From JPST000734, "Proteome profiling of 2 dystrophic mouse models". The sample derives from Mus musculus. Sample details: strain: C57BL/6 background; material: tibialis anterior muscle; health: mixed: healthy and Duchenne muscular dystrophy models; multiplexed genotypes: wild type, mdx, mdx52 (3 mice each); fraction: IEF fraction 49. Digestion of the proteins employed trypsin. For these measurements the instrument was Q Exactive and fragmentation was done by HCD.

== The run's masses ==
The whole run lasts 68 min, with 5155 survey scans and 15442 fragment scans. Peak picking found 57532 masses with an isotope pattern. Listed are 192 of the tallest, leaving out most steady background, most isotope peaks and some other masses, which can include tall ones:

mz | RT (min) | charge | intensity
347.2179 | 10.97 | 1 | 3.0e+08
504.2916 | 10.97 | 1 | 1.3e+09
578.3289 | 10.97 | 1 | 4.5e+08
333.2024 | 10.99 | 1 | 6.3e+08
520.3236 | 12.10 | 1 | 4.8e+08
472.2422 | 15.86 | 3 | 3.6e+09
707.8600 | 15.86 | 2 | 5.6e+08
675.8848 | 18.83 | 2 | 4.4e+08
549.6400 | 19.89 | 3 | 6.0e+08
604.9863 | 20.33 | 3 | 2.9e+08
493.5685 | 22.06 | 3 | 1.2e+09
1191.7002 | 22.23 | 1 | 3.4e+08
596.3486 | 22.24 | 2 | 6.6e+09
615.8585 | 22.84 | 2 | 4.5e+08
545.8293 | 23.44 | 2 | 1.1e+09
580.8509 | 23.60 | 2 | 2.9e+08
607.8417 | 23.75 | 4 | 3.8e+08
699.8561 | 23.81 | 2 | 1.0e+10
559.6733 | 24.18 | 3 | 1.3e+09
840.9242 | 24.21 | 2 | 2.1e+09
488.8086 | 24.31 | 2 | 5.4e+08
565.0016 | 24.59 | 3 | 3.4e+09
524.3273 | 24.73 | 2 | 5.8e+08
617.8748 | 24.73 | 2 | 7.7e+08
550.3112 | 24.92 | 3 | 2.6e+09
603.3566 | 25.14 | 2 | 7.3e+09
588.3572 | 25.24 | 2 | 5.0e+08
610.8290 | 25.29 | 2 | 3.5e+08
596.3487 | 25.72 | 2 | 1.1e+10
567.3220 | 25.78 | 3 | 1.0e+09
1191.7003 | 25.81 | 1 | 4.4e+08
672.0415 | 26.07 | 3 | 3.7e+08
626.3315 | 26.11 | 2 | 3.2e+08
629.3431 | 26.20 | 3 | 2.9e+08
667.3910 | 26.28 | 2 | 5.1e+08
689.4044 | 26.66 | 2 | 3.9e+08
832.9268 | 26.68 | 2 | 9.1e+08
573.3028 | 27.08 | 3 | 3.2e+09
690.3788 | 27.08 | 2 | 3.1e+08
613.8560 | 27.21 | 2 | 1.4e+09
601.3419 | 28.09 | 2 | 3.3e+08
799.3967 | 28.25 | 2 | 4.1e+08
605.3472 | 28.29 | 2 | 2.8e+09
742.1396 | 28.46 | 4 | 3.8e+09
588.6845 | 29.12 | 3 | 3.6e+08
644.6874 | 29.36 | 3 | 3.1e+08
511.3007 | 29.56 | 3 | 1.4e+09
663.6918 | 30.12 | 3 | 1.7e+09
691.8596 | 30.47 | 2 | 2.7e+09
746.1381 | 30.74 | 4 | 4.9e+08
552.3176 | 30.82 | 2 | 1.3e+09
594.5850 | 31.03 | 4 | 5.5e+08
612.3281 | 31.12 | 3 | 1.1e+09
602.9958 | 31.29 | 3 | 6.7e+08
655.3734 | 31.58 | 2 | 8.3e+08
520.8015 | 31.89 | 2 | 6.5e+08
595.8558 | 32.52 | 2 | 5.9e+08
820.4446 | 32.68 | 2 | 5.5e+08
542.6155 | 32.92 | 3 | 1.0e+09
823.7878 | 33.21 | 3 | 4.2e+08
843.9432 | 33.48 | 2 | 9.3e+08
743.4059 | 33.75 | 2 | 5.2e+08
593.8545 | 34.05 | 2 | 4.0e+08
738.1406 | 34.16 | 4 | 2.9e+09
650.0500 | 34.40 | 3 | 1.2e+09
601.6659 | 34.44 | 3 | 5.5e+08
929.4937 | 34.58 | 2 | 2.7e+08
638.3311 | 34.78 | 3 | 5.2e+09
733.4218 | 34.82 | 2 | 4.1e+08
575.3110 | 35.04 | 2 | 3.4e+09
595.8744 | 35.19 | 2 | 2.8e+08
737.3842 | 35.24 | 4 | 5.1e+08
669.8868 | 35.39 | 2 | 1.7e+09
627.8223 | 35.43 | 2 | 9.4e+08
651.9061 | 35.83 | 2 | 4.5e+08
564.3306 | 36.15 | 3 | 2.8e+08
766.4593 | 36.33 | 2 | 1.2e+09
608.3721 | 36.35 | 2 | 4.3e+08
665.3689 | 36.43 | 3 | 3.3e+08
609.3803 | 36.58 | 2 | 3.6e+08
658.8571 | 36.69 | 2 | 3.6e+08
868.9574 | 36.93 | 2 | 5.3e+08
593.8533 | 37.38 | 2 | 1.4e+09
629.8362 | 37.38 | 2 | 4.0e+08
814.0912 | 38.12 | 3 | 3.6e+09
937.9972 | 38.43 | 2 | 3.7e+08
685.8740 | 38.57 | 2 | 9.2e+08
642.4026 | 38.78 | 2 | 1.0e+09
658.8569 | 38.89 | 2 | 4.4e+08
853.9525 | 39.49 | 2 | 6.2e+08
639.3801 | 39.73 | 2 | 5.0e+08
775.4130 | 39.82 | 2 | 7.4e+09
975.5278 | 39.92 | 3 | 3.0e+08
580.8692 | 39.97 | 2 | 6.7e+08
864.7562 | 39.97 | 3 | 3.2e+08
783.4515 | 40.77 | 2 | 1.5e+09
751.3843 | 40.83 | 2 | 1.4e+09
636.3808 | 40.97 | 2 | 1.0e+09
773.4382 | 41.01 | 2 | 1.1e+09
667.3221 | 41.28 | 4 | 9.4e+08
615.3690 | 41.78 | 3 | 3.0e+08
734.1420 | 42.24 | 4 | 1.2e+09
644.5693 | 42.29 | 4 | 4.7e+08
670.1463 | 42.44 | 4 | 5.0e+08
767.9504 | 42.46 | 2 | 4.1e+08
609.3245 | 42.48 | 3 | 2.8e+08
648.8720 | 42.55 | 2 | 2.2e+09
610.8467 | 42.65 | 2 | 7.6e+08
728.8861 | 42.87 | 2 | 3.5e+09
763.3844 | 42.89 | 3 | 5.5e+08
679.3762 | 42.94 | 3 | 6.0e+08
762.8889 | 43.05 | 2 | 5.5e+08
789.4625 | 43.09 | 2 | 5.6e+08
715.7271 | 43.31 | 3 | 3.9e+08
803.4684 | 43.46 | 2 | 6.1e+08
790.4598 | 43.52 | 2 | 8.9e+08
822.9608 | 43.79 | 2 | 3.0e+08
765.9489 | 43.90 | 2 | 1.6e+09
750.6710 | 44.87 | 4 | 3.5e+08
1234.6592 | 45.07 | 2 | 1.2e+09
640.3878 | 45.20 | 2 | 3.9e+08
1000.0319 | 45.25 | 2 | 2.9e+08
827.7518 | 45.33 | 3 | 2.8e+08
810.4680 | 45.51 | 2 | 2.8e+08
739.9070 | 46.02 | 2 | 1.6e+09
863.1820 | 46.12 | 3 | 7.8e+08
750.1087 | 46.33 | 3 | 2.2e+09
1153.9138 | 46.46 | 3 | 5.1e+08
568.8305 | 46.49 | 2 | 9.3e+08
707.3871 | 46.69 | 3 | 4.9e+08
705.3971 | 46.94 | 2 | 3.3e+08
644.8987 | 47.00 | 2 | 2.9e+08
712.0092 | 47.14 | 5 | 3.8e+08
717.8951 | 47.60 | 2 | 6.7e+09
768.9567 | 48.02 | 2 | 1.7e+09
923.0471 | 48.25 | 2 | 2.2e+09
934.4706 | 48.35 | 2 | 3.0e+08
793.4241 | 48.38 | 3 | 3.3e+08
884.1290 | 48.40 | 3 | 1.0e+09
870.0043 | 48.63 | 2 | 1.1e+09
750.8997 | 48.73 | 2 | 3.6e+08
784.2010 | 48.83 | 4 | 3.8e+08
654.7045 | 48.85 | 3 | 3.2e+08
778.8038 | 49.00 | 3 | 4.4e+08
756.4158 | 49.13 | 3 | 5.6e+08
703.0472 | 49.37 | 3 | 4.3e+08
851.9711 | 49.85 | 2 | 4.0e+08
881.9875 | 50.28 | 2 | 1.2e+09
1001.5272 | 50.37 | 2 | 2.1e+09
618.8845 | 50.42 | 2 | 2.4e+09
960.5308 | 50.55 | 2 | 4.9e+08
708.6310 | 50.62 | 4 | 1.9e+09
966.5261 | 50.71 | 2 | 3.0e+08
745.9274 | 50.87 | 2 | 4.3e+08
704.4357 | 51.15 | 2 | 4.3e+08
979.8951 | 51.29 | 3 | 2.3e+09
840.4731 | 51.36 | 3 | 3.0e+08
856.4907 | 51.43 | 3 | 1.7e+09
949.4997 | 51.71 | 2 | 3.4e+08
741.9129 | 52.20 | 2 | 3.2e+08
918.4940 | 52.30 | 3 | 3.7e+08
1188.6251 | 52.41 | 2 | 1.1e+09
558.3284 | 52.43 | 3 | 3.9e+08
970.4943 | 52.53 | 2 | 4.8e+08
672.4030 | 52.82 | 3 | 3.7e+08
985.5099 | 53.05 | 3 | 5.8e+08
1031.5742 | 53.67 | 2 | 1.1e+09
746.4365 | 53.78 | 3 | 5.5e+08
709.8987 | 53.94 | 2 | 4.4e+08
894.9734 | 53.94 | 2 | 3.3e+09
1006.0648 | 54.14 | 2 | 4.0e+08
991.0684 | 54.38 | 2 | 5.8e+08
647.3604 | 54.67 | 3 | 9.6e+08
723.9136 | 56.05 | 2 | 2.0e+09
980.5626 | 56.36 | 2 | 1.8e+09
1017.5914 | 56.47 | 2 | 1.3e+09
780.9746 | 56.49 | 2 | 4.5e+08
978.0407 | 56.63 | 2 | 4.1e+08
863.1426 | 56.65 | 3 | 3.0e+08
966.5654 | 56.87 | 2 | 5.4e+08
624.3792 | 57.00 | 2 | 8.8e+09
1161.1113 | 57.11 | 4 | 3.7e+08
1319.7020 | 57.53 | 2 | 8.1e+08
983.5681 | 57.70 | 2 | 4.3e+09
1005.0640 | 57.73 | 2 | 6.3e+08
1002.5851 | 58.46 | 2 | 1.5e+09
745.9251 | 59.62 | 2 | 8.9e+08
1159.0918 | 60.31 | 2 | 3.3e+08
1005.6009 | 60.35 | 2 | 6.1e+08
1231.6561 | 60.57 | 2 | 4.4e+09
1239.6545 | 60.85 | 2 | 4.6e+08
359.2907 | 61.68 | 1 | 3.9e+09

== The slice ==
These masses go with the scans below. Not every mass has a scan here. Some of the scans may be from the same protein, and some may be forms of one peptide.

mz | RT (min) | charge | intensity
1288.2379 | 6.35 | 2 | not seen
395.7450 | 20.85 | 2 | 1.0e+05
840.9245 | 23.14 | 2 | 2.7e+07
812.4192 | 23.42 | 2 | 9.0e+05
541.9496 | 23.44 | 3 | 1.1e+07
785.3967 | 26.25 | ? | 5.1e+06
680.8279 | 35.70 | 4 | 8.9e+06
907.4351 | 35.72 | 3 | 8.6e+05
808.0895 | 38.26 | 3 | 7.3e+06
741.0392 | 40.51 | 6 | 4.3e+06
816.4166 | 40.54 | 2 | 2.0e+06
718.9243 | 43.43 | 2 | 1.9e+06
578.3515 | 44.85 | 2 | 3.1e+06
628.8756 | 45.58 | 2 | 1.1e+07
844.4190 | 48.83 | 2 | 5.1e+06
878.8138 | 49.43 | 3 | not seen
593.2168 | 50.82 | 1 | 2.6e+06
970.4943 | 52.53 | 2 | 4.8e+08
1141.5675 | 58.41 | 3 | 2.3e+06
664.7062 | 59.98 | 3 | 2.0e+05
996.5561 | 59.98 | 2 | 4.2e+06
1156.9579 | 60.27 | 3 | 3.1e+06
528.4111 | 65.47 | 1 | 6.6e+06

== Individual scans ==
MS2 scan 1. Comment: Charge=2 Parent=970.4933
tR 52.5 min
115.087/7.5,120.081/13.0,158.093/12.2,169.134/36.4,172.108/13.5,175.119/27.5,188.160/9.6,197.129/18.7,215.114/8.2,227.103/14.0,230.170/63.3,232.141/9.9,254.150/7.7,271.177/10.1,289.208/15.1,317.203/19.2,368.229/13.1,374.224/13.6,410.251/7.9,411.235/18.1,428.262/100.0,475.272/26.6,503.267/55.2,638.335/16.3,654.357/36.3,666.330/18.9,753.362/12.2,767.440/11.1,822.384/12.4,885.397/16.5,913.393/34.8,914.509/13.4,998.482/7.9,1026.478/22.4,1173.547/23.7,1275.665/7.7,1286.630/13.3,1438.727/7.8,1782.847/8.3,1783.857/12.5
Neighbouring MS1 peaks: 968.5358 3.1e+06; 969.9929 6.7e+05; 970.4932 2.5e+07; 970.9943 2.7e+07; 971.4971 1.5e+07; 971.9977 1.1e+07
Candidate: [TMT6plex]-SGEYSC[Carbamidomethyl]IFLPEPVGR, probability 99%
Protein: Basigin (Bsg, P18572)
Annotated peaks: 120.081 (imm. F) | 158.093 (y1-NH3) | 169.134 (internal PV-CO) | 175.119 (y1) | 197.129 (internal PV) | 215.114 (y2-NH3) | 227.103 (internal PE) | 230.170 (intact tag) | 232.141 (y2) | 254.150 (internal PVG) | 289.208 (a1) | 317.203 (b1) | 374.224 (b2) | 410.251 (y4-H2O) | 411.235 (y4-NH3) | 428.262 (y4) | 475.272 (a3) | 503.267 (b3) | 638.335 (a4) | 654.357 (y6) | 666.330 (b4) | 753.362 (b5) | 767.440 (y7) | 885.397 (a6) | 913.393 (b6) | 914.509 (y8) | 998.482 (a7) | 1026.478 (b7) | 1173.547 (b8) | 1286.630 (b9)

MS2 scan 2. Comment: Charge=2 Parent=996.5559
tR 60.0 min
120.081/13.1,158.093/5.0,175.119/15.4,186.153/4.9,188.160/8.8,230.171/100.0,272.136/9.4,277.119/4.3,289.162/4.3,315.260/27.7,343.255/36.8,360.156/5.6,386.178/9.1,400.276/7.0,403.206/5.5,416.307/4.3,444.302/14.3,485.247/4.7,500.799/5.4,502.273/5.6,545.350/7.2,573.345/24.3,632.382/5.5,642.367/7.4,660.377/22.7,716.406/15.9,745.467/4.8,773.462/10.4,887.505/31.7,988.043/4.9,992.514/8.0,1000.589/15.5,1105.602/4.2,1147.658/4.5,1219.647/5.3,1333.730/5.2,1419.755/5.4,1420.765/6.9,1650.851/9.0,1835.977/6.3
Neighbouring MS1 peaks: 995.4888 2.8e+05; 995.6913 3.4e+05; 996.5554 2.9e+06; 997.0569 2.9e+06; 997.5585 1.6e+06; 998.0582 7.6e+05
Candidate: [TMT6plex]-LTESLNIFETIVNNR, probability 99%
Protein: Guanine nucleotide-binding protein subunit alpha-13 (Gna13, P27601)
Annotated peaks: 120.081 (imm. F) | 158.093 (y1-NH3) | 175.119 (y1) | 230.171 (intact tag) | 272.136 (y2-NH3) | 277.119 (internal FE) | 289.162 (y2) | 315.260 (a1) | 343.255 (b1) | 386.178 (y3-NH3) | 403.206 (y3) | 416.307 (a2) | 444.302 (b2) | 485.247 (y4-NH3) | 502.273 (y4) | 545.350 (a3) | 573.345 (b3) | 632.382 (a4) | 642.367 (b4-H2O) | 660.377 (b4) | 716.406 (y6) | 745.467 (a5) | 773.462 (b5) | 887.505 (b6) | 988.043 (p-NH3++) | 992.514 (y8) | 1000.589 (b7) | 1105.602 (y9) | 1147.658 (b8) | 1219.647 (y10) | 1419.755 (y12) | 1420.765 (y12 13C)

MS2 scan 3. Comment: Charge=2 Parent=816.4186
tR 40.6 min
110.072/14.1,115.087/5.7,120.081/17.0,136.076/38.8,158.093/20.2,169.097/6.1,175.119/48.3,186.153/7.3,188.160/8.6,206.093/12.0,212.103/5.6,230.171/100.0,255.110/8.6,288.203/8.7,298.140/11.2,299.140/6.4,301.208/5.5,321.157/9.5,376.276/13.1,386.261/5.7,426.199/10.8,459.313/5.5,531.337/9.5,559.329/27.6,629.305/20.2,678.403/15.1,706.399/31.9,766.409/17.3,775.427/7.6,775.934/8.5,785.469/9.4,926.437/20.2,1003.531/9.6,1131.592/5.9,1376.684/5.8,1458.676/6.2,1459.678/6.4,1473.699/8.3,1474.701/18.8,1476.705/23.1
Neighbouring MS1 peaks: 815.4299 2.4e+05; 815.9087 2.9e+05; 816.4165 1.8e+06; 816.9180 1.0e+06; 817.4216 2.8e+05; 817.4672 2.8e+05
Candidate: [TMT6plex]-TK[Succinyl]FPAEQYYR, probability 90%
Protein: Translin (Tsn, Q62348)
Annotated peaks: 120.081 (imm. F) | 136.076 (imm. Y) | 158.093 (y1-NH3) | 169.097 (internal PA) | 175.119 (y1) | 230.171 (intact tag) | 298.140 (internal PAE) | 321.157 (y2-NH3) | 426.199 (internal PAEQ) | 531.337 (a2) | 559.329 (b2) | 629.305 (y4) | 678.403 (a3) | 706.399 (b3) | 926.437 (y7) | 1003.531 (b6) | 1131.592 (b7)

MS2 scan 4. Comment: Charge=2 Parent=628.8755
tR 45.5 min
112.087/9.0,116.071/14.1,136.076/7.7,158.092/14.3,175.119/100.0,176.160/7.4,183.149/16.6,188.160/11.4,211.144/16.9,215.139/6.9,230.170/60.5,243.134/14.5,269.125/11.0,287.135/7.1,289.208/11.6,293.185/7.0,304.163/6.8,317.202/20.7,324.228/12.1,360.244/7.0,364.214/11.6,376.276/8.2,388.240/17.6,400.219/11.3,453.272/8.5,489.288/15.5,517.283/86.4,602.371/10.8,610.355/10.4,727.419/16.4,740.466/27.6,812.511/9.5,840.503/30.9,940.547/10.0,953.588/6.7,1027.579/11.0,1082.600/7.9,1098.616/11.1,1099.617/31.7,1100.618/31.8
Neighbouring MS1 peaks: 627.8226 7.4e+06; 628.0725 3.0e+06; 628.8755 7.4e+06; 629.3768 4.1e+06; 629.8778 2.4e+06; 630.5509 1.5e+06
Candidate: [TMT6plex]-SAELPILER, probability 99%
Protein: Threonine--tRNA ligase, mitochondrial (Tars2, Q3UQ84)
Annotated peaks: 112.087 (imm. R-NH3) | 158.092 (y1-NH3) | 175.119 (y1) | 183.149 (internal LP-CO) | 211.144 (internal LP) | 215.139 (internal EL-CO) | 230.170 (intact tag) | 243.134 (internal EL) | 287.135 (y2-NH3) | 289.208 (a1) | 304.163 (y2) | 317.202 (b1) | 324.228 (internal LPI) | 360.244 (a2) | 388.240 (b2) | 400.219 (y3-NH3) | 453.272 (internal ELPI) | 489.288 (a3) | 517.283 (b3) | 610.355 (y5-NH3) | 727.419 (b5) | 740.466 (y6) | 812.511 (a6) | 840.503 (b6) | 940.547 (y8) | 953.588 (b7)

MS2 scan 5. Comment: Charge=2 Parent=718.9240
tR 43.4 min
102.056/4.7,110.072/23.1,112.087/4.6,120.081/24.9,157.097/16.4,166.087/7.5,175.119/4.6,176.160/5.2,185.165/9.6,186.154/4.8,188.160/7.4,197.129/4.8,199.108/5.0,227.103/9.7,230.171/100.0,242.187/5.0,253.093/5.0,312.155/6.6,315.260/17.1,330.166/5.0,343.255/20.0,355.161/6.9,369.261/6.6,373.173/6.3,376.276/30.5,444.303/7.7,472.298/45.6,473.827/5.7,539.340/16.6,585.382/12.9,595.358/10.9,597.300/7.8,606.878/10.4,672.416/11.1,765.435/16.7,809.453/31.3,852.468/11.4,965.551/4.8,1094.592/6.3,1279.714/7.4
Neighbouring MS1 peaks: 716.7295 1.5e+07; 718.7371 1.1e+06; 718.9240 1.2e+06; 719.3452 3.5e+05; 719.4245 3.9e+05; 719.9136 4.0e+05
Candidate: [TMT6plex]-IEISPEYK[TMT6plex], probability 99%
Protein: Vascular cell adhesion protein 1 (Vcam1, P29533)
Annotated peaks: 102.056 (imm. E) | 230.171 (intact tag) | 312.155 (internal EIS-H2O) | 315.260 (a1) | 330.166 (internal EIS) | 343.255 (b1) | 376.276 (y1) | 444.303 (a2) | 472.298 (b2) | 539.340 (y2) | 585.382 (b3) | 672.416 (b4) | 765.435 (y4) | 852.468 (y5) | 965.551 (y6) | 1094.592 (y7)

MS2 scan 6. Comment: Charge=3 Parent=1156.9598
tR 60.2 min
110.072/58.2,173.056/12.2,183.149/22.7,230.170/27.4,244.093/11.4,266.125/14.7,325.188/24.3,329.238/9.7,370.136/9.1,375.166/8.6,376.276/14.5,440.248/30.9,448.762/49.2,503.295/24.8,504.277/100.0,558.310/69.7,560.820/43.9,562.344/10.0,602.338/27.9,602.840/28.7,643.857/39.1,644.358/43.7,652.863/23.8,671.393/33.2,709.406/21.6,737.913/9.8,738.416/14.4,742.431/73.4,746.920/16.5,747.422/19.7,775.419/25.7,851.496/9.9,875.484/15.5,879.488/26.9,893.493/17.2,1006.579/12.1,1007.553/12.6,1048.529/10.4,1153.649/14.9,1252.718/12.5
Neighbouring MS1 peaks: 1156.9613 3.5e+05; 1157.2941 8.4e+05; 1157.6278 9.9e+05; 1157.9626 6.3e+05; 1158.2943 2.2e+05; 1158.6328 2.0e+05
Candidate: [TMT6plex]-VNDLAHQLTTLGIQLSPYNLSTLEDLNTR, probability 90%
Protein: Dystrophin (Dmd, P11531)
Annotated peaks: 110.072 (imm. H) | 230.170 (intact tag) | 266.125 (internal HQ) | 329.238 (b1) | 375.166 (internal PYN) | 440.248 (b6++) | 503.295 (y4) | 504.277 (b7++) | 558.310 (b3) | 560.820 (b8++) | 602.338 (b9-H2O++) | 602.840 (b9-H2O++ 13C) | 652.863 (b10-H2O++) | 671.393 (b4) | 709.406 (b11-H2O++) | 737.913 (b12-H2O++) | 738.416 (b12-H2O++ 13C) | 742.431 (b5) | 746.920 (b12++) | 747.422 (b12++ 13C) | 851.496 (a6) | 879.488 (b6) | 1007.553 (b7) | 1048.529 (y9)

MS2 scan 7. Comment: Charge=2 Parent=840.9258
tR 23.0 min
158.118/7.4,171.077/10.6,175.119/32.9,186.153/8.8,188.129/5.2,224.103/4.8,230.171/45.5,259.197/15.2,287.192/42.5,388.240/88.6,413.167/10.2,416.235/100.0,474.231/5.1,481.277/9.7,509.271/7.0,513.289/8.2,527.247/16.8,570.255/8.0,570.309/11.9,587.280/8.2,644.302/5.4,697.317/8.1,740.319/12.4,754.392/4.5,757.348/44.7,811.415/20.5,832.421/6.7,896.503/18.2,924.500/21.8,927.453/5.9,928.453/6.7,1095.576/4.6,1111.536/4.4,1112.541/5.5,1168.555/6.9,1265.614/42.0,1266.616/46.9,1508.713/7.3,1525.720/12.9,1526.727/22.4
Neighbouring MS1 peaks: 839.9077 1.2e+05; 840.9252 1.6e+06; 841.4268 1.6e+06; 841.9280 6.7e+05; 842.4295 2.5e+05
Candidate: [TMT6plex]-GEPGPSGLP[Oxidation]GP[Oxidation]P[Oxidation]GER, probability 75%
Protein: Collagen alpha-1(I) chain (Col1a1, P11087), if the peptide is right
Annotated peaks: 171.077 (internal P[Oxidation]G) | 175.119 (y1) | 230.171 (intact tag) | 259.197 (a1) | 287.192 (b1) | 388.240 (a2) | 413.167 (internal P[Oxidation]P[Oxidation]GE) | 416.235 (b2) | 474.231 (y4) | 509.271 (internal PGPSGL) | 513.289 (b3) | 570.255 (y5-NH3) | 570.309 (b4) | 587.280 (y5) | 644.302 (y6) | 740.319 (y7-NH3) | 754.392 (b6) | 757.348 (y7) | 811.415 (b7) | 896.503 (a8) | 924.500 (b8) | 927.453 (y9) | 928.453 (y9 13C) | 1111.536 (y11) | 1112.541 (y11 13C) | 1168.555 (y12) | 1265.614 (y13) | 1266.616 (y13 13C)

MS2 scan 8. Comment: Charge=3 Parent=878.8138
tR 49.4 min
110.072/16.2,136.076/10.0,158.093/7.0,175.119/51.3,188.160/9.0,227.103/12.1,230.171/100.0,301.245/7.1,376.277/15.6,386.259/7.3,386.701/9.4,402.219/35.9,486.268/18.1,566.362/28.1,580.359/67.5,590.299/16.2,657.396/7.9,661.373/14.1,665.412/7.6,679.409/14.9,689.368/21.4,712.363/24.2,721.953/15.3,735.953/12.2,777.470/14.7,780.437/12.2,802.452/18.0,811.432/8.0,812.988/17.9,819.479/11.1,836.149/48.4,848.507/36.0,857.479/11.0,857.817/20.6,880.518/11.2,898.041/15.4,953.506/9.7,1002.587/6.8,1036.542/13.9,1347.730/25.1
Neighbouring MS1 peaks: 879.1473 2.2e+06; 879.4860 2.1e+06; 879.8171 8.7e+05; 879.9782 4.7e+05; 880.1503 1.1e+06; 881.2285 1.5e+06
Candidate: [TMT6plex]-GDTSVLK[TMT6plex]PTLM[Oxidation]AAVPEIM[Oxidation]DR, probability 90%
Protein: Fatty acid CoA ligase Acsl3 (Acsl3, Q9CZW4)
Annotated peaks: 158.093 (y1-NH3) | 175.119 (y1) | 230.171 (intact tag) | 402.219 (b2) | 486.268 (y4-CH4SO) | 580.359 (b7++) | 590.299 (b4) | 661.373 (a5) | 679.409 (b9++) | 689.368 (b5) | 712.363 (y6-CH4SO) | 735.953 (b10++) | 802.452 (b6) | 811.432 (y7-CH4SO) | 857.479 (p-CH4SO+++) | 857.817 (p-CH4SO+++ 13C) | 953.506 (y9-CH4SO)

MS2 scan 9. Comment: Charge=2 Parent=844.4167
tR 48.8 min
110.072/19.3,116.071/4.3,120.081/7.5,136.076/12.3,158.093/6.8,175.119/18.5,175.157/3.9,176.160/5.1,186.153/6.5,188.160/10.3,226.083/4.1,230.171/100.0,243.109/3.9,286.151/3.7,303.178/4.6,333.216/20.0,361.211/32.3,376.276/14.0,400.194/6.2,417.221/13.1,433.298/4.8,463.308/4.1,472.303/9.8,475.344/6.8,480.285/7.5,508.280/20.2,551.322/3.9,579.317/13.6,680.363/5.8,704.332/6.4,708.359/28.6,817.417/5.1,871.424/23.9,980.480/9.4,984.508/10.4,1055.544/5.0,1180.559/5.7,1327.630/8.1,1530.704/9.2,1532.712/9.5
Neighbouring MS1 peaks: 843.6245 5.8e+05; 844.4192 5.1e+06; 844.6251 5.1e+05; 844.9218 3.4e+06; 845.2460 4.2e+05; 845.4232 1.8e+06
Candidate: [TMT6plex]-MFAEYLASENQR, probability 90%
Protein: Coatomer subunit epsilon (Cope, O89079)
Annotated peaks: 120.081 (imm. F) | 136.076 (imm. Y) | 158.093 (y1-NH3) | 175.119 (y1) | 230.171 (intact tag) | 243.109 (internal NQ) | 286.151 (y2-NH3) | 303.178 (y2) | 333.216 (a1) | 361.211 (b1) | 400.194 (y3-NH3) | 417.221 (y3) | 480.285 (a2) | 508.280 (b2) | 551.322 (a3) | 579.317 (b3) | 680.363 (a4) | 704.332 (y6) | 708.359 (b4) | 817.417 (y7) | 871.424 (b5) | 980.480 (y8) | 984.508 (b6) | 1055.544 (b7) | 1180.559 (y10) | 1327.630 (y11)

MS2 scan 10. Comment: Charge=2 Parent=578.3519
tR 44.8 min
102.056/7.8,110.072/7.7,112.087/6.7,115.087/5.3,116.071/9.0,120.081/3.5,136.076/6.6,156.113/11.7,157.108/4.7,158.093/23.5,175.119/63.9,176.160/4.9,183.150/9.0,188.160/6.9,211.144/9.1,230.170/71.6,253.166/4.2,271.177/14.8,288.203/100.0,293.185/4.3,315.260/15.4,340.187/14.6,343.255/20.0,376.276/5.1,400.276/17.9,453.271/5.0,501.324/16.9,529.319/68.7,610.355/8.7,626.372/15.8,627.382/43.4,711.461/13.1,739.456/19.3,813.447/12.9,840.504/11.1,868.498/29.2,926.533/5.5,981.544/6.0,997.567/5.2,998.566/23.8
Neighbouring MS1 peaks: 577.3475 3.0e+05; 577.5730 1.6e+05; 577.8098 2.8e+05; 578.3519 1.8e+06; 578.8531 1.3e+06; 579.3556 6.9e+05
Candidate: [TMT6plex]-LGEPLELR, probability 99%
Protein: Macrophage-expressed gene 1 protein (Mpeg1, A1L314)
Annotated peaks: 102.056 (imm. E) | 112.087 (imm. R-NH3) | 157.108 (y1-H2O) | 158.093 (y1-NH3) | 175.119 (y1) | 183.150 (internal PL-CO) | 211.144 (internal PL) | 230.170 (intact tag) | 271.177 (y2-NH3) | 288.203 (y2) | 315.260 (a1) | 340.187 (internal EPL) | 343.255 (b1) | 400.276 (b2) | 453.271 (internal PLEL) | 501.324 (a3) | 529.319 (b3) | 610.355 (y5-NH3) | 626.372 (b4) | 627.382 (y5) | 711.461 (a5) | 739.456 (b5) | 813.447 (y7) | 840.504 (a6) | 868.498 (b6)

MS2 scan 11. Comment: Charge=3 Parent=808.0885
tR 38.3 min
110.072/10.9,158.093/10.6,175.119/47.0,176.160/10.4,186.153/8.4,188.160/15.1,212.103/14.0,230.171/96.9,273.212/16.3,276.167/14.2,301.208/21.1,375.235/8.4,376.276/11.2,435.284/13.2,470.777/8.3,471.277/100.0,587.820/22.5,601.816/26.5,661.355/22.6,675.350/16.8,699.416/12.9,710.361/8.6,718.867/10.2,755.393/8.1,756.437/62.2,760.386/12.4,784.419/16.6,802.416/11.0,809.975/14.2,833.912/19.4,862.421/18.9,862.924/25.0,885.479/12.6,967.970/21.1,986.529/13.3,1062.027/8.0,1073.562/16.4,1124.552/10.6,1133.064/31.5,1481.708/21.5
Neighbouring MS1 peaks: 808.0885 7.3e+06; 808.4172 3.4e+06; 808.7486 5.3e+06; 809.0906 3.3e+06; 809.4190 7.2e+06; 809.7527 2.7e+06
Candidate: [TMT6plex]-AADK[TMT6plex]D[Dehydrated]TC[Carbamidomethyl]FSTEGPNLVTR, probability 45%; or [TMT6plex]-AAD[Dehydrated]K[TMT6plex]DTC[Carbamidomethyl]FSTEGPNLVTR, probability 45%
The site of the modification is ambiguous.
Protein: Albumin (Alb, P07724)
Annotated peaks for the leading candidate: 158.093 (y1-NH3) | 175.119 (y1) | 212.103 (internal PN) | 230.171 (intact tag) | 273.212 (a1) | 276.167 (y2) | 301.208 (b1) | 375.235 (y3) | 471.277 (b5++) | 601.816 (b7++) | 675.350 (b8++) | 699.416 (y6) | 718.867 (b9++) | 756.437 (y7) | 760.386 (b10-H2O++) | 802.416 (p-NH3+++) | 833.912 (b11++) | 862.421 (b12++) | 862.924 (b12++ 13C) | 885.479 (y8) | 967.970 (b14++) | 986.529 (y9) | 1073.562 (y10) | 1481.708 (y13)

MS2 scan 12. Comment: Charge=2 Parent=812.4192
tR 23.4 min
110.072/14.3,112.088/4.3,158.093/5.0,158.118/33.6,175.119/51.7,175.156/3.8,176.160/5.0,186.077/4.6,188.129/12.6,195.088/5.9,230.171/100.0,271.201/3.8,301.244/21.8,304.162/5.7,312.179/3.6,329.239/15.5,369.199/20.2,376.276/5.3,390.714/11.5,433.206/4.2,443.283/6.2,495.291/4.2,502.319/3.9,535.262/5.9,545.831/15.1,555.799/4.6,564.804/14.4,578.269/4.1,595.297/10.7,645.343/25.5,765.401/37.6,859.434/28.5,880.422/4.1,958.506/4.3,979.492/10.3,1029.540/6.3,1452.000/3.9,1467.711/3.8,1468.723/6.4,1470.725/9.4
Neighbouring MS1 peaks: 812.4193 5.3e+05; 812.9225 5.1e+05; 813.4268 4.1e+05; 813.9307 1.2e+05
Candidate: [TMT6plex]-VNSDVDVAPEGHR, probability 99%
Protein: Multimerin-2 (Mmrn2, A6H6E2)
Annotated peaks: 110.072 (imm. H) | 112.088 (imm. R-NH3) | 158.093 (y1-NH3) | 175.119 (y1) | 195.088 (internal GH) | 230.171 (intact tag) | 301.244 (a1) | 312.179 (y2) | 329.239 (b1) | 369.199 (y3) | 443.283 (b2) | 502.319 (a3) | 578.269 (y5-NH3) | 595.297 (y5) | 645.343 (b4) | 765.401 (y7) | 859.434 (b6) | 880.422 (y8) | 958.506 (b7) | 979.492 (y9) | 1029.540 (b8)

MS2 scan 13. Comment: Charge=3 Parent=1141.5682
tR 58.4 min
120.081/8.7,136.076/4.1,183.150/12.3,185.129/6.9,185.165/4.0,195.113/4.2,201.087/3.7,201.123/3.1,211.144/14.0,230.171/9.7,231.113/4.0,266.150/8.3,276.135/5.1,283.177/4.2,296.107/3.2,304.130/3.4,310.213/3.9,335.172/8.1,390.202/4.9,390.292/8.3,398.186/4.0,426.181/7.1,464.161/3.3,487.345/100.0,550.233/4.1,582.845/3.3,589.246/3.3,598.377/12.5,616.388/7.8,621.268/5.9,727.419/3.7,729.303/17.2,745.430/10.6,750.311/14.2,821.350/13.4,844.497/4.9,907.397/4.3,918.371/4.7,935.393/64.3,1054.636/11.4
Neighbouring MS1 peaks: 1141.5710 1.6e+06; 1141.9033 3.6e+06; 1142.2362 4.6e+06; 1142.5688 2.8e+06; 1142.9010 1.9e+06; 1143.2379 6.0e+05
Candidate: unknown

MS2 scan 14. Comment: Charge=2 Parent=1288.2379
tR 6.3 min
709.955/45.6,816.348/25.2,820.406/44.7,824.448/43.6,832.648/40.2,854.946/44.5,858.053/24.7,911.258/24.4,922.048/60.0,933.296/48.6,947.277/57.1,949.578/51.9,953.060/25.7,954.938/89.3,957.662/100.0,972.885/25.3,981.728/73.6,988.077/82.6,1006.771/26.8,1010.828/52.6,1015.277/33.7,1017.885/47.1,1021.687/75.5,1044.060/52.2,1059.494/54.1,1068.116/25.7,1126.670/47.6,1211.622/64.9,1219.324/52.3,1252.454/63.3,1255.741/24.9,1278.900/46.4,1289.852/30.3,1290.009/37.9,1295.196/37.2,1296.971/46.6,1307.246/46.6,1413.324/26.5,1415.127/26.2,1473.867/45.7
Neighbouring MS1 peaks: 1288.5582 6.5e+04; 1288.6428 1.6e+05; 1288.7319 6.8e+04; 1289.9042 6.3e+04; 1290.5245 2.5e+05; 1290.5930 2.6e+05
Candidate: no peptide assigned

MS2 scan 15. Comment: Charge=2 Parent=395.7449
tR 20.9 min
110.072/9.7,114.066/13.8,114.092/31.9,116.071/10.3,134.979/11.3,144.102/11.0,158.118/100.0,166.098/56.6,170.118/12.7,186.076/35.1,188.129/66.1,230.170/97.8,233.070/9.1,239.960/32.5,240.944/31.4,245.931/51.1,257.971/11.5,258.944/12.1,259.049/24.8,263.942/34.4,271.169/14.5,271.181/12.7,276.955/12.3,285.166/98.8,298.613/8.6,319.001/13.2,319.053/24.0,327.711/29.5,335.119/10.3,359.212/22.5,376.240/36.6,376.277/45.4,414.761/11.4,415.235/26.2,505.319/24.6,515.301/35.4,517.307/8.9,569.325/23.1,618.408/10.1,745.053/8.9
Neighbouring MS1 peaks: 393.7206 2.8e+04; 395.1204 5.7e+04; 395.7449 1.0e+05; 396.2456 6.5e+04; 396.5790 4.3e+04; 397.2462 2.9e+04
Candidate: unassigned

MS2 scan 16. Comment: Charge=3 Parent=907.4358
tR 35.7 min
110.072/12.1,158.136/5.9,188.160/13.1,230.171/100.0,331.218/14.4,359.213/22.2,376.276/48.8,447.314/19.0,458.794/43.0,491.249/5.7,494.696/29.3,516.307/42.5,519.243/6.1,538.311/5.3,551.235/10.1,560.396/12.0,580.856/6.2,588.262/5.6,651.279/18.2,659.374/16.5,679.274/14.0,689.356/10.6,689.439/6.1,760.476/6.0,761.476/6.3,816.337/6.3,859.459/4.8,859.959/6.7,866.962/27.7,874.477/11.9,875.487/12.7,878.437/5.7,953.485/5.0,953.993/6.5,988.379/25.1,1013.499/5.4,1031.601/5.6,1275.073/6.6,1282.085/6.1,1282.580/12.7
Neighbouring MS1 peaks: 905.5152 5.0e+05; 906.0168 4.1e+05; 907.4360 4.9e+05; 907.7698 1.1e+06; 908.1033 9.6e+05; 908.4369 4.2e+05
Candidate: [TMT6plex]-EC[Carbamidomethyl]C[Carbamidomethyl]HGDLLEC[Carbamidomethyl]ADDRAELAK[TMT6plex], probability 99%
Protein: Albumin (Alb, P07724)
Annotated peaks: 110.072 (imm. H) | 230.171 (intact tag) | 331.218 (a1) | 359.213 (b1) | 376.276 (y1) | 447.314 (y2) | 458.794 (y6++) | 491.249 (a2) | 494.696 (b6++) | 516.307 (y7++) | 519.243 (b2) | 551.235 (b7++) | 560.396 (y3) | 651.279 (a3) | 679.274 (b3) | 689.356 (y10++) | 689.439 (y4) | 760.476 (y5) | 816.337 (b4) | 866.962 (y13++) | 988.379 (b6) | 1031.601 (y7)

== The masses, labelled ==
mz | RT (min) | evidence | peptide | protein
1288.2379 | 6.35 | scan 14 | not assigned | -
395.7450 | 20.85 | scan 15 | not assigned | -
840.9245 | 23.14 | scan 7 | [TMT6plex]-GEPGPSGLP[Oxidation]GP[Oxidation]P[Oxidation]GER (uncertain) | Col1a1, if the peptide is right
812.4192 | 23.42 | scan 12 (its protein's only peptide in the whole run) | [TMT6plex]-VNSDVDVAPEGHR | Mmrn2 (rests on one peptide)
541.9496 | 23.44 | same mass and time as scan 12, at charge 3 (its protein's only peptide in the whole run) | [TMT6plex]-VNSDVDVAPEGHR | Mmrn2 (rests on one peptide)
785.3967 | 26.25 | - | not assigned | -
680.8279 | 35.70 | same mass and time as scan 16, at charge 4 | [TMT6plex]-EC[Carbamidomethyl]C[Carbamidomethyl]HGDLLEC[Carbamidomethyl]ADDRAELAK[TMT6plex] | Alb
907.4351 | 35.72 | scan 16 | [TMT6plex]-EC[Carbamidomethyl]C[Carbamidomethyl]HGDLLEC[Carbamidomethyl]ADDRAELAK[TMT6plex] | Alb
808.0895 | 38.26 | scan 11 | [TMT6plex]-AADK[TMT6plex]D[Dehydrated]TC[Carbamidomethyl]FSTEGPNLVTR (site uncertain) | Alb
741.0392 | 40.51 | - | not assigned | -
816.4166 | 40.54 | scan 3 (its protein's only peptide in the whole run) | [TMT6plex]-TK[Succinyl]FPAEQYYR | Tsn (rests on one peptide)
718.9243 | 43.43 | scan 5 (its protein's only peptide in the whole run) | [TMT6plex]-IEISPEYK[TMT6plex] | Vcam1 (rests on one peptide)
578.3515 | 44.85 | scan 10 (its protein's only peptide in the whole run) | [TMT6plex]-LGEPLELR | Mpeg1 (rests on one peptide)
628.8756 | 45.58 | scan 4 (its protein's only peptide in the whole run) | [TMT6plex]-SAELPILER | Tars2 (rests on one peptide)
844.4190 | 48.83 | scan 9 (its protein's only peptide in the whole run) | [TMT6plex]-MFAEYLASENQR | Cope (rests on one peptide)
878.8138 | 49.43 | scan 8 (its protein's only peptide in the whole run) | [TMT6plex]-GDTSVLK[TMT6plex]PTLM[Oxidation]AAVPEIM[Oxidation]DR | Acsl3 (rests on one peptide)
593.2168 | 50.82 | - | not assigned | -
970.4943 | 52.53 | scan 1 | [TMT6plex]-SGEYSC[Carbamidomethyl]IFLPEPVGR | Bsg
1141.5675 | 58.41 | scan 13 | not assigned | -
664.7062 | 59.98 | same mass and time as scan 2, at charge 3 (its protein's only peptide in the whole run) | [TMT6plex]-LTESLNIFETIVNNR | Gna13 (rests on one peptide)
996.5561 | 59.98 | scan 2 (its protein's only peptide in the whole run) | [TMT6plex]-LTESLNIFETIVNNR | Gna13 (rests on one peptide)
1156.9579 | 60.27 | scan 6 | [TMT6plex]-VNDLAHQLTTLGIQLSPYNLSTLEDLNTR | Dmd
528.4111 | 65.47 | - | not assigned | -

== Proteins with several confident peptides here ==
- Scans 11 and 16: 2 peptides of Albumin (Alb, P07724). These scans cover residues 268-286 and 585-602 of its 608 residues.